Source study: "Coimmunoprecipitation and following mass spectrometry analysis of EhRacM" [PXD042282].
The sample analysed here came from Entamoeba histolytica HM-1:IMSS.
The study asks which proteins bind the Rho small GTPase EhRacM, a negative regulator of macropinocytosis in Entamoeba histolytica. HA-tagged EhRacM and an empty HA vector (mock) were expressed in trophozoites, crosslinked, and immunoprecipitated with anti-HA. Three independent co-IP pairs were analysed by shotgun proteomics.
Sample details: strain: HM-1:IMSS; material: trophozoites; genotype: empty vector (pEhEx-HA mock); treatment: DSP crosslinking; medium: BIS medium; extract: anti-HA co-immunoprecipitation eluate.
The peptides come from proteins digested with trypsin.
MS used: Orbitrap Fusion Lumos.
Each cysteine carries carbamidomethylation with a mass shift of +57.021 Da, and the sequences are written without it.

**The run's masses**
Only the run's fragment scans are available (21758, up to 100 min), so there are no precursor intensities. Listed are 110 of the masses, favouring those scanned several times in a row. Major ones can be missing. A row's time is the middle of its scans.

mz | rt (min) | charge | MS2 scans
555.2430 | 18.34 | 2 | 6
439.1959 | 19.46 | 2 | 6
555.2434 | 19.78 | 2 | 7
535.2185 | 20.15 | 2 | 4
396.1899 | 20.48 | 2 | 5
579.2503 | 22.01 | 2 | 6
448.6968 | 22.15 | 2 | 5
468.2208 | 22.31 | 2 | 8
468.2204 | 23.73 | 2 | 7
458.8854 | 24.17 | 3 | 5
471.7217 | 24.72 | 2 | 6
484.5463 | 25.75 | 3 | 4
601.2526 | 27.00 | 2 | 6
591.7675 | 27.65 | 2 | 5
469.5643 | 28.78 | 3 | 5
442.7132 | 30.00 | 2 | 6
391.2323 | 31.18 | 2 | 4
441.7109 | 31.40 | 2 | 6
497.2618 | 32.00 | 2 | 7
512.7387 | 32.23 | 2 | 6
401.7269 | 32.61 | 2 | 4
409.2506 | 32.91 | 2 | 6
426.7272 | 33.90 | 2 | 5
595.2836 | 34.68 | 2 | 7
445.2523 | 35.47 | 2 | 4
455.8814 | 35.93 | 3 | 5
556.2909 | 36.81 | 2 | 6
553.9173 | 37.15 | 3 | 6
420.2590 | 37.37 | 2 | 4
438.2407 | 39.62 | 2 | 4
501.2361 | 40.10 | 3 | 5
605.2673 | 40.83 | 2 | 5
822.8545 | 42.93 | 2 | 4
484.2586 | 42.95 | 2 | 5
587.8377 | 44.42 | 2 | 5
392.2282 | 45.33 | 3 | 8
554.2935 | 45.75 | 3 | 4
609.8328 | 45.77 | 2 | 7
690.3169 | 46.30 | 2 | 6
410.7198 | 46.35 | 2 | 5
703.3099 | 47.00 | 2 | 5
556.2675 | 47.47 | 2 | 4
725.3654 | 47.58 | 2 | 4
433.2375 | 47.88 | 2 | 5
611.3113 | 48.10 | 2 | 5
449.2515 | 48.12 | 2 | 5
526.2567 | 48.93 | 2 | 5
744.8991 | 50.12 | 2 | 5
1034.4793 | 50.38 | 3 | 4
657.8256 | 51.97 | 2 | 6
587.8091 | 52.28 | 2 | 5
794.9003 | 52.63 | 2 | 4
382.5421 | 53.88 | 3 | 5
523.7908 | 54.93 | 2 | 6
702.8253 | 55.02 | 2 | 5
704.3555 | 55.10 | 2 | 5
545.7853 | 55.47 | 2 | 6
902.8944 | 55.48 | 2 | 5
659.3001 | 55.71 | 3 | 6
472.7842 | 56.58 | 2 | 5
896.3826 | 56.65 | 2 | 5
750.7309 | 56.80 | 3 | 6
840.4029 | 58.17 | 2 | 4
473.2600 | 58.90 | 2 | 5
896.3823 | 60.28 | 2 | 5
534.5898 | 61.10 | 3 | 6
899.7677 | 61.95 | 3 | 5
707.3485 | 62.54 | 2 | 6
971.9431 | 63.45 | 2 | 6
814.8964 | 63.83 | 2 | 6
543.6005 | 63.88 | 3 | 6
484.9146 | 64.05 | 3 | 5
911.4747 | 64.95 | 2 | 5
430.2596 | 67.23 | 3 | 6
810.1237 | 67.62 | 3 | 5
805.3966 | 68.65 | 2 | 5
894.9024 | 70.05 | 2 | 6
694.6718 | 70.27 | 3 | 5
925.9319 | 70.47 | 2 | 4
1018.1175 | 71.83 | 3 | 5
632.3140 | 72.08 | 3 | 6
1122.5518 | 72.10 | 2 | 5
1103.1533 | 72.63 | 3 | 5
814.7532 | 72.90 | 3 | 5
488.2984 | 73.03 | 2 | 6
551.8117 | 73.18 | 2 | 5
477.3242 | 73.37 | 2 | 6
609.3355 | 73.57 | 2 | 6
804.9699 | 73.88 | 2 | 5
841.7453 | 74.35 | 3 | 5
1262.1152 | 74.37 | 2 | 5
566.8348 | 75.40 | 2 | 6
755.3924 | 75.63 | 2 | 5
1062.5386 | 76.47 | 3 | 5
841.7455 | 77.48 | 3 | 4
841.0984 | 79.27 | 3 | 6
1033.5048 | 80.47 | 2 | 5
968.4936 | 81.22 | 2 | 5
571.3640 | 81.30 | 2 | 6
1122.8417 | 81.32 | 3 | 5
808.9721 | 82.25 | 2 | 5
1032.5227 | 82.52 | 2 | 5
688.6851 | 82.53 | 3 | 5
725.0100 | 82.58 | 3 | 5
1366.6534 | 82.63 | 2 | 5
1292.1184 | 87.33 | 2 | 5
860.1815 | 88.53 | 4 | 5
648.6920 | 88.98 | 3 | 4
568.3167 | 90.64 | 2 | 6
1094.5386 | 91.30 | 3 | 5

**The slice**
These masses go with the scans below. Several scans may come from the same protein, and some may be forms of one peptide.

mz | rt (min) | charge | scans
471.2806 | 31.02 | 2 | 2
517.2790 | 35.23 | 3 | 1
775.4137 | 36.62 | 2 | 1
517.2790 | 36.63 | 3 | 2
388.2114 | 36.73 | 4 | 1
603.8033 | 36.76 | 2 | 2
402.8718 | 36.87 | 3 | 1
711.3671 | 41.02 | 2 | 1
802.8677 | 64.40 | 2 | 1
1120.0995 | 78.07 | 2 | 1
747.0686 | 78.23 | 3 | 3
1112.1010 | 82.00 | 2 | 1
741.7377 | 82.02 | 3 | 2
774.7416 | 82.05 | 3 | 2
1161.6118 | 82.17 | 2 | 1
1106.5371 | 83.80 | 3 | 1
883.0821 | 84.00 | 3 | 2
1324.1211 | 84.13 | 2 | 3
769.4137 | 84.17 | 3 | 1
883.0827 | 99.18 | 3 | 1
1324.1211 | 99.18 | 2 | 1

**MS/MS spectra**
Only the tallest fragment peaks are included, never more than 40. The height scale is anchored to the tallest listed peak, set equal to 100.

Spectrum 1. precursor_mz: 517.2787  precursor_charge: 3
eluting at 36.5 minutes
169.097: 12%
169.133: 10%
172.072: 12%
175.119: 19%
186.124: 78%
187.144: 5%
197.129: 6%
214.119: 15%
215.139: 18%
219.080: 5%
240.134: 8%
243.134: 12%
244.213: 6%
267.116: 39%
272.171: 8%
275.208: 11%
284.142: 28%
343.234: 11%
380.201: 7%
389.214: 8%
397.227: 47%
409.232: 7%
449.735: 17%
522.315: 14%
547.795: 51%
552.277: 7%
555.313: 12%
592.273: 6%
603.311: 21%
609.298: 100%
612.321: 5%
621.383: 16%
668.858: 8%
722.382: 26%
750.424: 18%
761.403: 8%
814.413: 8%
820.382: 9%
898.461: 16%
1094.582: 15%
Shortlist:
1. NVLEPVHEEVEKK [confident]
Protein: Pyruvate, phosphate dikinase (PPDK, P37213)
Peak labels:
ion	m/z
a(2)	186.124
y(9)²⁺	547.795
y(10)-H2O²⁺	603.311
y(7)²⁺	449.735
y(7)	898.461
y(9)	1094.582
b(2)	214.119
y(2)	275.208
y(11)²⁺	668.858
y(6)	761.403
int(PVHEE)	592.273
y(10)²⁺	612.321
Looks chimeric with: GNLEVIHPR (2+, m/z 517.79): b(2) 172.072, y(1) 175.119, y(2) 272.171, y(3) 409.232, y(4) 522.315, y(5) 621.383, y(6) 750.424

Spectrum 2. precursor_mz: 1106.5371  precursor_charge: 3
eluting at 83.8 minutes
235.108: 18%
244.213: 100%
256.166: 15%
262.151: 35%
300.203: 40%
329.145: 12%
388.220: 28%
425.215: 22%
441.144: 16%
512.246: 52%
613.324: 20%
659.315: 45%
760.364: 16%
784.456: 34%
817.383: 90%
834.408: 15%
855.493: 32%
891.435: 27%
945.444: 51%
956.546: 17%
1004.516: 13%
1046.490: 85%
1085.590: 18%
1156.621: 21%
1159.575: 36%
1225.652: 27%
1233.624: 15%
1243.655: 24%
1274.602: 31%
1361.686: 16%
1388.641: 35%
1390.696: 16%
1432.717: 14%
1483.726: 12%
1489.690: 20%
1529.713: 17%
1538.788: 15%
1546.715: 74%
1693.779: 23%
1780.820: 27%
Shortlist:
1. AALTADKIATEASFFSFGTNDLTQGTFSYSR [confident]
Protein: Pyruvate, phosphate dikinase (PPDK, P37213)
Peak labels:
ion	m/z
y(7)	817.383
y(9)	1046.490
y(14)	1546.715
y(4)	512.246
y(8)	945.444
y(5)	659.315
y(10)	1159.575
y(2)	262.151
y(12)	1388.641
b(8)	784.456
b(9)	855.493
y(11)	1274.602
b(13)-H2O	1225.652
y(16)	1780.820
b(13)	1243.655
y(15)	1693.779
y(3)	425.215
b(12)	1156.621
y(13)	1489.690
b(13)-H2O²⁺	613.324
int(SF)	235.108
b(11)	1085.590
b(10)	956.546
y(6)	760.364
b(3)	256.166

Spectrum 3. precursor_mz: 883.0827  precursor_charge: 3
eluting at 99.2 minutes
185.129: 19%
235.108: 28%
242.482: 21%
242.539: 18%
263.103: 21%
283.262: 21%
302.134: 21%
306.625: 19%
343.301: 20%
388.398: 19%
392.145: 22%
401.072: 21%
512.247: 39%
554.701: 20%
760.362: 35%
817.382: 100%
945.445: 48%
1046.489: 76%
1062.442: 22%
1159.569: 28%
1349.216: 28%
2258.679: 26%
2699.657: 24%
Against scan 2, the neutral mass is about 670.36 Da lighter. The peaks in common include that scan's y(4), y(6), y(7), y(8), y(9) and y(10). Shifted by that mass: scan 2's b(9) to 185.129 (b(2) here).
Shortlist:
1. IATEASFFSFGTNDLTQGTFSYSR [fairly confident]
Protein: Pyruvate, phosphate dikinase (PPDK, P37213)
Peak labels:
ion	m/z
y(7)	817.382
y(9)	1046.489
y(8)	945.445
y(4)	512.247
y(6)	760.362
int(SF)	235.108
y(10)	1159.569
int(ATE)	302.134
b(2)	185.129

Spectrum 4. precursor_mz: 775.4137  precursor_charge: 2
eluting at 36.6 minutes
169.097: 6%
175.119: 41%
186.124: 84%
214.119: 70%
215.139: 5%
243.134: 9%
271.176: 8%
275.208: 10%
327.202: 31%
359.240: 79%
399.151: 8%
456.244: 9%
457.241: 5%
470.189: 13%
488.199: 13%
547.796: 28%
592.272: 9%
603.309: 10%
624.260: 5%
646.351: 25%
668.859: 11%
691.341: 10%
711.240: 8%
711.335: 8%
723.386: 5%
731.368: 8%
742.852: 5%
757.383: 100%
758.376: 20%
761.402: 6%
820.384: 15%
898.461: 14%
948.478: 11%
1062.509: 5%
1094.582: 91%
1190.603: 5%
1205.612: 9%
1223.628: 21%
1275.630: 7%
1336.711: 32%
Same neutral mass as scan 1, in a different charge state and at about the same time. Shared peaks include that scan's b(2), y(2), y(6), y(7), y(9), y(9)²⁺ and y(11)²⁺.
Shortlist:
1. NVLEPVHEEVEKK [confident]
Protein: Pyruvate, phosphate dikinase (PPDK, P37213)
Peak labels:
ion	m/z
y(9)	1094.582
a(2)	186.124
b(2)	214.119
y(11)	1336.711
b(3)	327.202
y(9)²⁺	547.796
y(10)	1223.628
y(7)	898.461
y(11)²⁺	668.859
int(PVHEEV)	691.341
y(10)-H2O²⁺	603.309
y(2)	275.208
int(PVHEE)	592.272
b(4)	456.244
y(10)-H2O	1205.612
int(LE)	243.134
b(11)	1275.630
y(6)	761.402
int(LE-CO)	215.139

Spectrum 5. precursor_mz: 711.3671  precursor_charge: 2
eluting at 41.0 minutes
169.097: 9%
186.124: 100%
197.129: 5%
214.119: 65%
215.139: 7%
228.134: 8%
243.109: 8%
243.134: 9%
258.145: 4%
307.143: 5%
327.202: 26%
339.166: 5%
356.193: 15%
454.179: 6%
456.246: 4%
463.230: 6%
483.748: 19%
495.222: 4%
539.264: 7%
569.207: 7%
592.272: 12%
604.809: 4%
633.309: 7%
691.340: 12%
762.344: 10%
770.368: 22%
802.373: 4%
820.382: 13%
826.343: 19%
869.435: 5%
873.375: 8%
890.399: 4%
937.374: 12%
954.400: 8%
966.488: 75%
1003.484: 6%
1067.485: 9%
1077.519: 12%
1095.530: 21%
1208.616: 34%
Compared with scan 4, the neutral mass is about 128.09 Da lighter. Shared peaks include scan 4's b(2), b(3) and b(4). Moved by the same mass, divided by the ion's charge: scan 4's y(6) to 633.309 (y(5) here), y(7) to 770.368 (y(6) here), y(9) to 966.488 (y(8) here), y(9)²⁺ to 483.748 (y(8)²⁺ here), y(10) to 1095.530 (y(9) here).
Shortlist:
1. NVLEPVHEEVEK [confident]
Protein: Pyruvate, phosphate dikinase (PPDK, P37213)
Peak labels:
ion	m/z
a(2)	186.124
y(8)	966.488
b(2)	214.119
y(10)	1208.616
b(3)	327.202
y(6)	770.368
y(9)	1095.530
y(8)²⁺	483.748
int(PVHEEV)	691.340
y(9)-H2O	1077.519
int(PVHEE)	592.272
int(LE)	243.134
y(5)	633.309
y(9)-H2O²⁺	539.264
int(LE-CO)	215.139
int(EPVH)	463.230
int(PV)	197.129
y(7)	869.435
y(10)²⁺	604.809
b(4)	456.246
int(VHEE)	495.222
y(2)-H2O	258.145
Looks chimeric with: LNQLQGSIDM[Oxidation]CK (2+, m/z 711.84): b(2) 228.134, y(2) 307.143, b(3) 356.193, y(3) 454.179, y(4) 569.207, y(7) 826.343, y(8) 954.400, y(9) 1067.485

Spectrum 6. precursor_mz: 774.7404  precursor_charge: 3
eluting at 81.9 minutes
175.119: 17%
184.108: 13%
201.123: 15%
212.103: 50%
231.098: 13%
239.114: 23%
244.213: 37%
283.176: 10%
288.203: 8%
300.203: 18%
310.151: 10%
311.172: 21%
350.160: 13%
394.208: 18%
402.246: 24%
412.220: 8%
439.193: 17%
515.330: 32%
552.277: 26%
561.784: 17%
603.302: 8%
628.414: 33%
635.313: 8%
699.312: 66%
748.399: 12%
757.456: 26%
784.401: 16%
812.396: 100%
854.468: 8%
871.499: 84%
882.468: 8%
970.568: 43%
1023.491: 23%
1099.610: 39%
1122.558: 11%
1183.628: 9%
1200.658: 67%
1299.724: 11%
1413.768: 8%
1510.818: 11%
Shortlist:
1. THAEIM[Oxidation]IPNVTEVNELINLR [confident]
Protein: Pyruvate, phosphate dikinase (PPDK, P37213)
Peak labels:
ion	m/z
b(7)	812.396
y(7)	871.499
y(10)	1200.658
b(6)	699.312
int(PN)	212.103
y(8)	970.568
y(9)	1099.610
y(5)	628.414
y(4)	515.330
b(5)	552.277
y(6)	757.456
y(3)	402.246
b(2)	239.114
b(9)	1023.491
int(PNV)	311.172
b(4)	439.193
y(1)	175.119
b(10)²⁺	561.784
a(7)	784.401
int(VT)	201.123
int(TE)	231.098
b(6)²⁺	350.160
int(PN-CO)	184.108
b(7)-CH4SO	748.399
y(13)	1510.818
y(11)	1299.724
b(10)	1122.558
b(3)	310.151
y(10)-NH3	1183.628
b(6)-CH4SO	635.313
int(PNVT)	412.220
y(12)	1413.768
b(11)-H2O²⁺	603.302
y(2)	288.203
y(7)-NH3	854.468

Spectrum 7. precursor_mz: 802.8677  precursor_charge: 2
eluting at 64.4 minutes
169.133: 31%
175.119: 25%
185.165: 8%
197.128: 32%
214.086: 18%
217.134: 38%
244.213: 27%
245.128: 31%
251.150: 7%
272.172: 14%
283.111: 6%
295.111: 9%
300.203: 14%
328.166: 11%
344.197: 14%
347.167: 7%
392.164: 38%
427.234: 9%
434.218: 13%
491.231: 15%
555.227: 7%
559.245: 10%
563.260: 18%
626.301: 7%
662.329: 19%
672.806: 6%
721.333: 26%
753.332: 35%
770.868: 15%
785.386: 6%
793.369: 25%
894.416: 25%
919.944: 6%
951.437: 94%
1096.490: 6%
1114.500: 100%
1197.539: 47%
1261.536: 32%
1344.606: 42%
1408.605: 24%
Shortlist:
1. VPFM[Oxidation]YGTMVECVR [confident]
Protein: Pyruvate, phosphate dikinase (PPDK, P37213)
Peak labels:
ion	m/z
y(9)	1114.500
y(8)	951.437
y(10)-CH4SO	1197.539
y(11)-CH4SO	1344.606
int(PFM[Oxidation])	392.164
int(PF-CO)	217.134
y(12)²⁺	753.332
y(10)	1261.536
b(2)	197.128
a(2)	169.133
int(PF)	245.128
y(12)-CH4SO²⁺	721.333
y(7)	894.416
y(6)	793.369
y(1)	175.119
y(11)	1408.605
y(5)	662.329
y(4)	563.260
prec-CH4SO²⁺	770.868
b(4)	491.231
b(3)	344.197
y(3)	434.218
int(FM[Oxidation])	295.111
b(4)-CH4SO	427.234
int(PFM[Oxidation]Y)	555.227
y(9)-H2O	1096.490

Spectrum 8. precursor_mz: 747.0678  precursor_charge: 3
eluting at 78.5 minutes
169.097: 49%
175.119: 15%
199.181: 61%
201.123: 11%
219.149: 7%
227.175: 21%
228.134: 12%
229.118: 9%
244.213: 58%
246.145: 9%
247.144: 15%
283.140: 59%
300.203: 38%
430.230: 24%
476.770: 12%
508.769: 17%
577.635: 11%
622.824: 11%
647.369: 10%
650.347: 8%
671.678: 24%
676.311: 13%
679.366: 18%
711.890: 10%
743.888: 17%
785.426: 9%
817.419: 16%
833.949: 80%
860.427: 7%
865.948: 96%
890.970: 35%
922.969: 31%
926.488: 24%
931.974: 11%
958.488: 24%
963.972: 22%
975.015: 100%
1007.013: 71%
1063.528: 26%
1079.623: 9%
Shortlist:
1. ILPANPFEILDRPGVGEVM[Oxidation]R [confident]
Protein: Pyruvate, phosphate dikinase (PPDK, P37213)
Peak labels:
ion	m/z
y(18)-CH4SO²⁺	975.015
y(15)²⁺	865.948
y(15)-CH4SO²⁺	833.949
y(18)²⁺	1007.013
a(2)	199.181
int(PAN)	283.140
y(16)-CH4SO²⁺	890.970
y(16)²⁺	922.969
y(18)³⁺	671.678
y(17)-CH4SO²⁺	926.488
y(17)²⁺	958.488
b(2)	227.175
y(12)²⁺	679.366
y(9)²⁺	508.769
y(13)²⁺	743.888
y(14)²⁺	817.419
y(1)	175.119
y(9)-CH4SO²⁺	476.770
y(11)²⁺	622.824
y(13)-CH4SO²⁺	711.890
y(12)-CH4SO²⁺	647.369
y(14)-CH4SO²⁺	785.426
y(8)	860.427

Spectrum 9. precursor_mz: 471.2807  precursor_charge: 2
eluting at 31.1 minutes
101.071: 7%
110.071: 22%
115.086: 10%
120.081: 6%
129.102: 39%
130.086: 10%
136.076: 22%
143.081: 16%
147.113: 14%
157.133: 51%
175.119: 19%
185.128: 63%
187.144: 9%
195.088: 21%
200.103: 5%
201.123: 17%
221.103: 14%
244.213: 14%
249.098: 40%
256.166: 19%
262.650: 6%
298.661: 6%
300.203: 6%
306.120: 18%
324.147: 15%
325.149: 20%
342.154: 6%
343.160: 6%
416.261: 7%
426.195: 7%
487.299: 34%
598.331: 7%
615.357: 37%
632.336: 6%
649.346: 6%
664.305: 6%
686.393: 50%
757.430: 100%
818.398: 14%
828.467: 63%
Shortlist:
1. IAAAQAQIR [confident]
Protein: Pyruvate, phosphate dikinase (PPDK, P37213)
Peak labels:
ion	m/z
y(7)	757.430
y(8)	828.467
b(2)	185.128
a(2)	157.133
y(6)	686.393
y(5)	615.357
y(4)	487.299
b(3)	256.166
y(1)	175.119
int(AA)	143.081
int(AA-CO)	115.086
y(5)-NH3	598.331
y(3)	416.261
Q immonium	101.071
int(AQ)	200.103

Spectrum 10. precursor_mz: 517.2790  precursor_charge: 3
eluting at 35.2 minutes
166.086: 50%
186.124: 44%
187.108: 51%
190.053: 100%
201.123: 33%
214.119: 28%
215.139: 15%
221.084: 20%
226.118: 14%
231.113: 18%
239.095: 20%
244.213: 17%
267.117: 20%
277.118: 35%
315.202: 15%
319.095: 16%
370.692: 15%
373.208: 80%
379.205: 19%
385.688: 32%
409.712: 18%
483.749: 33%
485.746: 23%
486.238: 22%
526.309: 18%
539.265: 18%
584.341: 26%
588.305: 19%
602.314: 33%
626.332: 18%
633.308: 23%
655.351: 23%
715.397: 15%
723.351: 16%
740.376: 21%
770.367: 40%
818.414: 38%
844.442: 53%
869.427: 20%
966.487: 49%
Relative to scan 5, the neutral mass is about 128.10 Da heavier. Recurring here: scan 5's y(5), y(6), y(7), y(8) and y(8)²⁺. Moved by the same mass: scan 5's b(4) to 584.341 (b(5) here).
Shortlist:
1. KNVLEPVHEEVEK [fairly confident]
Protein: Pyruvate, phosphate dikinase (PPDK, P37213)
Peak labels:
ion	m/z
y(8)	966.487
y(6)	770.367
y(8)²⁺	483.749
y(6)²⁺	385.688
b(5)	584.341
y(5)	633.308
y(7)	869.427
b(10)²⁺	588.305
y(9)-H2O²⁺	539.265
b(2)-NH3	226.118

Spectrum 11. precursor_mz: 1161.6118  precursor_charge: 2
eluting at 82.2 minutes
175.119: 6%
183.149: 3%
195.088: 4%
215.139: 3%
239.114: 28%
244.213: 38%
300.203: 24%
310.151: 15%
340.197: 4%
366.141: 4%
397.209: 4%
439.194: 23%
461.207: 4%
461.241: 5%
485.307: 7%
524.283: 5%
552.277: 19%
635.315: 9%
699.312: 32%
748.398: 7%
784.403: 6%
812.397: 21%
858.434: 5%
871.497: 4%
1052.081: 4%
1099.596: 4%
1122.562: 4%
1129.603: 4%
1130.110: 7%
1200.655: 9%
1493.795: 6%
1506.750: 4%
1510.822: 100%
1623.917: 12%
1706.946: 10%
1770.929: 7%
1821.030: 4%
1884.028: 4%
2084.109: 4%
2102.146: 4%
Same neutral mass as scan 6, at another charge and at about the same time. Shared peaks include scan 6's b(5), b(6), b(7), b(10), y(1), y(7), y(10) and y(13).
Shortlist:
1. THAEIM[Oxidation]IPNVTEVNELINLR [confident]
Protein: Pyruvate, phosphate dikinase (PPDK, P37213)
Peak labels:
ion	m/z
y(13)	1510.822
b(6)	699.312
b(2)	239.114
b(4)	439.194
b(7)	812.397
b(5)	552.277
b(3)	310.151
y(14)	1623.917
y(15)-CH4SO	1706.946
y(10)	1200.655
b(6)-CH4SO	635.315
y(15)	1770.929
b(7)-CH4SO	748.398
y(13)-NH3	1493.795
a(7)	784.403
y(1)	175.119
a(5)	524.283
int(AEIM[Oxidation])	461.207
y(7)	871.497
y(18)	2084.109
b(10)	1122.562
y(16)	1884.028

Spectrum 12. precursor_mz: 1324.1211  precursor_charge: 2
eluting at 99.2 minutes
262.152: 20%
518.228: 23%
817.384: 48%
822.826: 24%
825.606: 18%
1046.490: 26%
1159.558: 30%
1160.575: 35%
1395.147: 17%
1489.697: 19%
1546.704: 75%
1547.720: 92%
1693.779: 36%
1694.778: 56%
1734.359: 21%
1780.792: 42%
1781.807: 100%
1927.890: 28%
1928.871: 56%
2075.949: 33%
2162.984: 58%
The same neutral mass as scan 3, at another charge and at about the same time. Recurring here: scan 3's y(7), y(9) and y(10).
Shortlist:
1. IATEASFFSFGTNDLTQGTFSYSR [fairly confident]
Protein: Pyruvate, phosphate dikinase (PPDK, P37213)
Peak labels:
ion	m/z
y(14) isotope	1547.720
y(14)	1546.704
y(15) isotope	1694.778
y(7)	817.384
y(16)	1780.792
y(15)	1693.779
y(10)	1159.558
y(17)	1927.890
y(9)	1046.490
y(2)	262.152
y(13)	1489.697

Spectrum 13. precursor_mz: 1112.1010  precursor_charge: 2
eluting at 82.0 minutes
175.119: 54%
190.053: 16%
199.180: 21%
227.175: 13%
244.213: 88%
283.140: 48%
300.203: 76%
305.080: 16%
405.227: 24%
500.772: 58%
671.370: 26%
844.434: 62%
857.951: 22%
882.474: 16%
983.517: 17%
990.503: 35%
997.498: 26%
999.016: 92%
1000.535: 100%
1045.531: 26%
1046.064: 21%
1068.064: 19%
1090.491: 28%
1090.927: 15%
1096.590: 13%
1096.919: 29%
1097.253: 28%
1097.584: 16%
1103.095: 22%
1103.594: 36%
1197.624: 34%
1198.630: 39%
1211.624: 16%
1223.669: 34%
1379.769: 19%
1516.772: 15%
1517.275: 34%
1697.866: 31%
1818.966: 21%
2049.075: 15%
Compared with scan 8, this peptide measures about 15.99 Da lighter. Recurring here: that scan's b(2) and y(1). Shifted by that mass, divided by the ion's charge: scan 8's y(8) to 844.434, y(12)²⁺ to 671.370, y(15)²⁺ to 857.951, y(18)²⁺ to 999.016.
Shortlist:
1. ILPANPFEILDRPGVGEVMR [fairly confident]
Protein: Pyruvate, phosphate dikinase (PPDK, P37213)
Peak labels:
ion	m/z
y(9)	1000.535
y(18)²⁺	999.016
y(8)	844.434
y(1)	175.119
int(PAN)	283.140
prec-NH3²⁺	1103.594
y(18)-NH3²⁺	990.503
b(11)	1223.669
y(15)-NH3	1697.866
y(12)²⁺	671.370
y(3)	405.227
prec-H2O²⁺	1103.095
y(15)²⁺	857.951
a(2)	199.180
b(17)	1818.966
b(12)	1379.769
y(9)-NH3	983.517
b(8)	882.474
y(11)-NH3	1211.624
b(19)	2049.075
b(2)	227.175

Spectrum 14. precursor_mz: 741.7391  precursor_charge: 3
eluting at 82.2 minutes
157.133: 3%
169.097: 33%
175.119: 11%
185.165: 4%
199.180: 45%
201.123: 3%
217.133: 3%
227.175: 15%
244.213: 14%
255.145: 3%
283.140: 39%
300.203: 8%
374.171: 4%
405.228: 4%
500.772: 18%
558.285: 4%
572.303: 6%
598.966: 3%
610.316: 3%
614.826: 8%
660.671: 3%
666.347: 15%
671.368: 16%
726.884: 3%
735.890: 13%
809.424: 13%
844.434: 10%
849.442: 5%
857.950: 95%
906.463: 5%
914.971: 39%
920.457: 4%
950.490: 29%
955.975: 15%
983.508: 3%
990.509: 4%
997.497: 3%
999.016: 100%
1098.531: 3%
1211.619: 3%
Same neutral mass as scan 13, at another charge and at about the same time. The peaks in common include that scan's b(2), y(1), y(3), y(8), y(12)²⁺, y(15)²⁺ and y(18)²⁺.
Shortlist:
1. ILPANPFEILDRPGVGEVMR [confident]
Protein: Pyruvate, phosphate dikinase (PPDK, P37213)
Peak labels:
ion	m/z
y(18)²⁺	999.016
y(15)²⁺	857.950
a(2)	199.180
y(16)²⁺	914.971
int(PAN)	283.140
int(PA)	169.097
y(17)²⁺	950.490
y(9)²⁺	500.772
y(12)²⁺	671.368
y(18)³⁺	666.347
b(2)	227.175
y(14)²⁺	809.424
y(13)²⁺	735.890
y(1)	175.119
y(8)	844.434
y(11)²⁺	614.826
y(15)-NH3²⁺	849.442
y(16)-NH3²⁺	906.463
y(3)	405.228
y(10)²⁺	558.285
y(18)-NH3²⁺	990.509
int(PFE)	374.171
y(13)-H2O²⁺	726.884
y(10)-NH3	1098.531
y(11)-NH3	1211.619
y(9)-NH3	983.508

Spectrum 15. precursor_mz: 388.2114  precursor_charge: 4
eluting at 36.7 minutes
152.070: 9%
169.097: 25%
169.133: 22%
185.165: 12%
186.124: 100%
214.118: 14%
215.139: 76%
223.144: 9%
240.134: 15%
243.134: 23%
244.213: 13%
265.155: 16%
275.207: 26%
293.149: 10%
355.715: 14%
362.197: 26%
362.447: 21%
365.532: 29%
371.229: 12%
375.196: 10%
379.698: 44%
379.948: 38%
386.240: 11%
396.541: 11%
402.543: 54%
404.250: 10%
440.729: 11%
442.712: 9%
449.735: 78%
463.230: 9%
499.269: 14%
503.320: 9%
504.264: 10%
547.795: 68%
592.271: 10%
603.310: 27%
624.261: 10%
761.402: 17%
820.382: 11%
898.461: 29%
Same neutral mass as scan 1, in a different charge state and at about the same time. The peaks in common include that scan's b(2), y(2), y(6), y(7), y(7)²⁺ and y(9)²⁺.
Shortlist:
1. NVLEPVHEEVEKK [confident]
Protein: Pyruvate, phosphate dikinase (PPDK, P37213)
Peak labels:
ion	m/z
a(2)	186.124
y(7)²⁺	449.735
int(LE-CO)	215.139
y(9)²⁺	547.795
y(9)³⁺	365.532
y(7)	898.461
y(10)-H2O²⁺	603.310
y(2)	275.207
int(LE)	243.134
y(6)	761.402
y(8)²⁺	499.269
b(2)	214.118
y(7)-H2O²⁺	440.729
y(3)-H2O	386.240
int(PVHEE)	592.271
y(3)	404.250
y(4)	503.320
int(EPVH)	463.230

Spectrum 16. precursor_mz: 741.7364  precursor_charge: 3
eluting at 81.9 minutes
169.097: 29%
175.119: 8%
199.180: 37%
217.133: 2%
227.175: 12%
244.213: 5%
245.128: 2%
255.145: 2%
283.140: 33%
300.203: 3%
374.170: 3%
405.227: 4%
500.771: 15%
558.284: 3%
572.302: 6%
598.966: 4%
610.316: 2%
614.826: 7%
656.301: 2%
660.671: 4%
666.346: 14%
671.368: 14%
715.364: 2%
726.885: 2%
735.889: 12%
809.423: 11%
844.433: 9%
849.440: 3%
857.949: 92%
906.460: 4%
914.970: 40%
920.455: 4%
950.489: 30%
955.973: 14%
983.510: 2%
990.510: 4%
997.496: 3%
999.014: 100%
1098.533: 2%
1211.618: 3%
The same neutral mass as scan 13, at another charge and at about the same time. Shared peaks include that scan's b(2), y(1), y(3), y(8), y(12)²⁺, y(15)²⁺ and y(18)²⁺.
Shortlist:
1. ILPANPFEILDRPGVGEVMR [confident]
Protein: Pyruvate, phosphate dikinase (PPDK, P37213)
Peak labels:
ion	m/z
y(18)²⁺	999.014
y(15)²⁺	857.949
y(16)²⁺	914.970
a(2)	199.180
int(PAN)	283.140
y(17)²⁺	950.489
int(PA)	169.097
y(9)²⁺	500.771
y(18)³⁺	666.346
y(12)²⁺	671.368
b(2)	227.175
y(13)²⁺	735.889
y(14)²⁺	809.423
y(8)	844.433
y(1)	175.119
y(11)²⁺	614.826
y(18)-NH3²⁺	990.510
y(3)	405.227
y(16)-NH3²⁺	906.460
y(10)²⁺	558.284
y(15)-NH3²⁺	849.440
int(PFE)	374.170
y(11)-NH3	1211.618
y(13)-H2O²⁺	726.885
y(10)-NH3	1098.533
int(PF-CO)	217.133
y(9)-NH3	983.510
int(PFEILD)	715.364
int(PANPFE)	656.301
int(PF)	245.128

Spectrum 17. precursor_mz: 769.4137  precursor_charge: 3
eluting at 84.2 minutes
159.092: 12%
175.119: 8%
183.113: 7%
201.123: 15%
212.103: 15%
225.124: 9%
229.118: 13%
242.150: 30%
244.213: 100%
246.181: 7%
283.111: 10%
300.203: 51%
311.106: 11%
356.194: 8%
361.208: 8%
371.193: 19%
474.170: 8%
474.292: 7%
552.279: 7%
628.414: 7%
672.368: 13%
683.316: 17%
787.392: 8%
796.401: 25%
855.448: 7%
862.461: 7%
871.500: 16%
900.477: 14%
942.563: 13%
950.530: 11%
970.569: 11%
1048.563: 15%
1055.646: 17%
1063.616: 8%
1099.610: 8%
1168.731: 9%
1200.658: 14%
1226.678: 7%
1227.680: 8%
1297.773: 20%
Relative to scan 6, the neutral mass is about 15.98 Da lighter. Shared peaks include that scan's b(5), y(1), y(5), y(7), y(8), y(9) and y(10). Shifted by that mass: scan 6's b(6) to 683.316, b(7) to 796.401.
Shortlist:
1. THAEIMIPNVTEVNELINLR [fairly confident]
Protein: Pyruvate, phosphate dikinase (PPDK, P37213)
Peak labels:
ion	m/z
b(7)	796.401
b(6)	683.316
y(7)	871.500
y(10)	1200.658
y(8)	970.569
y(9)	1099.610
y(1)	175.119
b(5)	552.279
y(5)	628.414

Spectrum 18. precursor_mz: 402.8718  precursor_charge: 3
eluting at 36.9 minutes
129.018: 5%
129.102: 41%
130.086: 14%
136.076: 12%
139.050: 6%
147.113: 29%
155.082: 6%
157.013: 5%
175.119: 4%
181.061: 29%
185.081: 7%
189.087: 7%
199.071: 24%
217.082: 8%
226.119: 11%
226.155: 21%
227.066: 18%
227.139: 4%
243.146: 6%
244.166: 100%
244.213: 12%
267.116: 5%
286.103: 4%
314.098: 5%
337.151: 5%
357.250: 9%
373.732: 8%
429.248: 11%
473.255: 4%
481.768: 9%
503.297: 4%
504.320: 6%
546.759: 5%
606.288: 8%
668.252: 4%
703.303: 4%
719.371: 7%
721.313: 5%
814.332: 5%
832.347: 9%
Shortlist:
1. EDSENKFIPK [confident]
Protein: Pyruvate, phosphate dikinase (PPDK, P37213)
Peak labels:
ion	m/z
y(2)	244.166
y(1)-H2O	129.102
y(1)	147.113
y(2)-H2O	226.155
b(2)-H2O	227.066
y(1)-NH3	130.086
y(7)-H2O²⁺	429.248
y(8)²⁺	481.768
b(7)-H2O	832.347
y(3)	357.250
y(6)²⁺	373.732
a(2)	217.082
int(NK)	243.146
y(4)	504.320
b(3)-H2O	314.098
y(8)-NH3²⁺	473.255
int(NKFI)	503.297
y(2)-NH3	227.139

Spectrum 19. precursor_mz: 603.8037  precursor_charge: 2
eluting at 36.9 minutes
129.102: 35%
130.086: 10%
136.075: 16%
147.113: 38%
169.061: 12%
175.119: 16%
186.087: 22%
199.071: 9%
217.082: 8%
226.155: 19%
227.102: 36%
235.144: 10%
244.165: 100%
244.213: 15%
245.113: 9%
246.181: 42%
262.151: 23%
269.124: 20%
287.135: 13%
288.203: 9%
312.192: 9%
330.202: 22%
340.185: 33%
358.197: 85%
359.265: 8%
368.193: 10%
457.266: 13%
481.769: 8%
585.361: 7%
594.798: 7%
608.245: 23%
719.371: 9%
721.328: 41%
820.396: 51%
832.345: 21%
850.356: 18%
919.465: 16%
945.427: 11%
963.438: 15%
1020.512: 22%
Same neutral mass as scan 18, at another charge and at about the same time. Recurring here: that scan's y(1), y(2) and y(8)²⁺.
Shortlist:
1. EDSENKFIPK [fairly confident]
Protein: Pyruvate, phosphate dikinase (PPDK, P37213)
Peak labels:
ion	m/z
y(2)	244.165
y(1)	147.113
y(1)-H2O	129.102
b(7)-H2O	832.345
y(2)-H2O	226.155
b(7)	850.356
b(8)	963.438
b(8)-H2O	945.427
y(1)-NH3	130.086
a(2)	217.082
y(8)²⁺	481.769
prec-H2O²⁺	594.798
Looks chimeric with: GQTVVLACDSR (2+, m/z 603.30): y(1) 175.119, b(2) 186.087, y(2) 262.151, b(3) 287.135, y(5) 608.245, y(6) 721.328, y(7) 820.396, y(8) 919.465, y(9) 1020.512

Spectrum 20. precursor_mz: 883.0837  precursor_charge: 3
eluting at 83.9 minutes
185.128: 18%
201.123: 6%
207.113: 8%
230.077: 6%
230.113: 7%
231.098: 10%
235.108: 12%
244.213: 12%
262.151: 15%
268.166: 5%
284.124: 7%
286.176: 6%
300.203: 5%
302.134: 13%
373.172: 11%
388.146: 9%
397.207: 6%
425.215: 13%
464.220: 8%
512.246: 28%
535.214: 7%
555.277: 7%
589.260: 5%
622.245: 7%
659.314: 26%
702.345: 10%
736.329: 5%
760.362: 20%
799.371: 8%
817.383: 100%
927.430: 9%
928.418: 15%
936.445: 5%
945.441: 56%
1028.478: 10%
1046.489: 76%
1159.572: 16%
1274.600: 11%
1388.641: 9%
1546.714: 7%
Same neutral mass as scan 12, in a different charge state, but 15 min earlier. Recurring here: that scan's y(2), y(7), y(9), y(10) and y(14).
Shortlist:
1. IATEASFFSFGTNDLTQGTFSYSR [confident]
Protein: Pyruvate, phosphate dikinase (PPDK, P37213)
Peak labels:
ion	m/z
y(7)	817.383
y(9)	1046.489
y(8)	945.441
y(4)	512.246
y(5)	659.314
y(6)	760.362
b(2)	185.128
y(10)	1159.572
y(2)	262.151
y(8)-NH3	928.418
y(3)	425.215
int(ATE)	302.134
int(SF)	235.108
y(11)	1274.600
int(ATEA)	373.172
int(TE)	231.098
b(7)-H2O	702.345
y(9)-H2O	1028.478
y(12)	1388.641
int(GTND)	388.146
y(8)-H2O	927.430
y(7)-H2O	799.371
int(SF-CO)	207.113
y(8)-H2O²⁺	464.220
int(TQ)	230.113
y(14)	1546.714
b(6)-H2O	555.277
int(ATE-H2O)	284.124
int(ND)	230.077
b(4)-H2O	397.207
b(3)	286.176
b(9)-H2O	936.445
b(3)-H2O	268.166

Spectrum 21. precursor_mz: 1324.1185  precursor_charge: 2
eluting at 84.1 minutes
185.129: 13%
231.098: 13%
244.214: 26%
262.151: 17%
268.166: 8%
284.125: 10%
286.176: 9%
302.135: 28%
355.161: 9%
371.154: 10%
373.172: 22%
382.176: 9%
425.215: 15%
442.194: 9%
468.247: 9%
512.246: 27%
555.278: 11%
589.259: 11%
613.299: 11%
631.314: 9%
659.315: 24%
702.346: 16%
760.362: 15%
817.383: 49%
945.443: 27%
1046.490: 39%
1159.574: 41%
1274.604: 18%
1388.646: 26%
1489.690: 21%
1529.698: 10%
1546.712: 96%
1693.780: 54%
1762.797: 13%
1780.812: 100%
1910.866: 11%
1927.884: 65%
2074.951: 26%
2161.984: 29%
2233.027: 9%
Same neutral mass as scan 3, in a different charge state, but 15 min earlier. The peaks in common include scan 3's b(2), y(4), y(6), y(7), y(8), y(9) and y(10).
Shortlist:
1. IATEASFFSFGTNDLTQGTFSYSR [confident]
Protein: Pyruvate, phosphate dikinase (PPDK, P37213)
Peak labels:
ion	m/z
y(16)	1780.812
y(14)	1546.712
y(17)	1927.884
y(15)	1693.780
y(7)	817.383
y(10)	1159.574
y(9)	1046.490
y(19)	2161.984
int(ATE)	302.135
y(4)	512.246
y(8)	945.443
y(18)	2074.951
y(12)	1388.646
y(5)	659.315
int(ATEA)	373.172
y(13)	1489.690
y(11)	1274.604
y(2)	262.151
b(7)-H2O	702.346
y(6)	760.362
y(3)	425.215
y(16)-H2O	1762.797
b(2)	185.129
int(TE)	231.098
b(6)-H2O	555.278
y(17)-NH3	1910.866
int(ATE-H2O)	284.125
y(14)-NH3	1529.698
b(3)	286.176
y(20)	2233.027
b(5)-H2O	468.247
int(SFF)	382.176
b(3)-H2O	268.166

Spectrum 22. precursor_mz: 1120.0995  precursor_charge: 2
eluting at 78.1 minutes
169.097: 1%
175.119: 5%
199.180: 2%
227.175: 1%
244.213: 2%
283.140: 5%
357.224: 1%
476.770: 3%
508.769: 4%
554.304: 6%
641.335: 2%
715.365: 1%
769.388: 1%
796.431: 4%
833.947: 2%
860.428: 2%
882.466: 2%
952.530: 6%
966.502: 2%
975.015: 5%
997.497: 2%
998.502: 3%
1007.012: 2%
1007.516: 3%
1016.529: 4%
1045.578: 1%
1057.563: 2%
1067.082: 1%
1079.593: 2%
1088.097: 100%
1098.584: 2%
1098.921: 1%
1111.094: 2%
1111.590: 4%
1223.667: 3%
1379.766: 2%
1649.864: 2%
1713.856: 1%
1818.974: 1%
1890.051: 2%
Same neutral mass as scan 8, in a different charge state and at about the same time. The peaks in common include scan 8's b(2), y(1), y(8) and y(18)²⁺.
Shortlist:
1. ILPANPFEILDRPGVGEVM[Oxidation]R [fairly confident]
Protein: Pyruvate, phosphate dikinase (PPDK, P37213)
Peak labels:
ion	m/z
prec-CH4SO²⁺	1088.097
y(9)-CH4SO	952.530
y(18)-CH4SO²⁺	975.015
y(1)	175.119
y(9)	1016.529
y(8)-CH4SO	796.431
prec-NH3²⁺	1111.590
b(11)	1223.667
y(18)²⁺ isotope	1007.516
y(8)	860.428
prec-H2O²⁺	1111.094
b(12)	1379.766
b(8)	882.466
y(18)²⁺	1007.012
a(2)	199.180
b(17)	1818.974
y(15)-NH3	1713.856
y(3)-CH4SO	357.224
b(2)	227.175

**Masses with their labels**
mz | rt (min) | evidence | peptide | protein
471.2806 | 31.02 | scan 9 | IAAAQAQIR | PPDK
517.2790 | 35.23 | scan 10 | KNVLEPVHEEVEK | PPDK
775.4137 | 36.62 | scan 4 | NVLEPVHEEVEKK | PPDK
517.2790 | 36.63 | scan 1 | NVLEPVHEEVEKK | PPDK
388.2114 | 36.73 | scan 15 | NVLEPVHEEVEKK | PPDK
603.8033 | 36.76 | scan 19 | EDSENKFIPK | PPDK
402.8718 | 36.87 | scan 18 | EDSENKFIPK | PPDK
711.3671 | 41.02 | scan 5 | NVLEPVHEEVEK | PPDK
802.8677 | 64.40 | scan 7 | VPFM[Oxidation]YGTMVECVR | PPDK
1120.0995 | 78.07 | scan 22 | ILPANPFEILDRPGVGEVM[Oxidation]R | PPDK
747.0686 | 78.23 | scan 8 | ILPANPFEILDRPGVGEVM[Oxidation]R | PPDK
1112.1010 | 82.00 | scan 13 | ILPANPFEILDRPGVGEVMR | PPDK
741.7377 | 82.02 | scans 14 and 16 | ILPANPFEILDRPGVGEVMR | PPDK
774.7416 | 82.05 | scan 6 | THAEIM[Oxidation]IPNVTEVNELINLR | PPDK
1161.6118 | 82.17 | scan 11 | THAEIM[Oxidation]IPNVTEVNELINLR | PPDK
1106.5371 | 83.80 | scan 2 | AALTADKIATEASFFSFGTNDLTQGTFSYSR | PPDK
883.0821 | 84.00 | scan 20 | IATEASFFSFGTNDLTQGTFSYSR | PPDK
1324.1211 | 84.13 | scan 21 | IATEASFFSFGTNDLTQGTFSYSR | PPDK
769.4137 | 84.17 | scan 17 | THAEIMIPNVTEVNELINLR | PPDK
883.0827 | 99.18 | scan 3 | IATEASFFSFGTNDLTQGTFSYSR | PPDK
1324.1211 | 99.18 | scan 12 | IATEASFFSFGTNDLTQGTFSYSR | PPDK

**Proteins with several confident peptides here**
- Scans 1, 2, 3, 4, 5, 6, 7, 8, 9, 10, 11, 12, 13, 14, 15, 16, 17, 18, 19, 20, 21 and 22: 10 peptides of Pyruvate, phosphate dikinase (PPDK, P37213). These scans cover residues 705-738, 743-796, 802-821 and 872-880 of its 885 residues.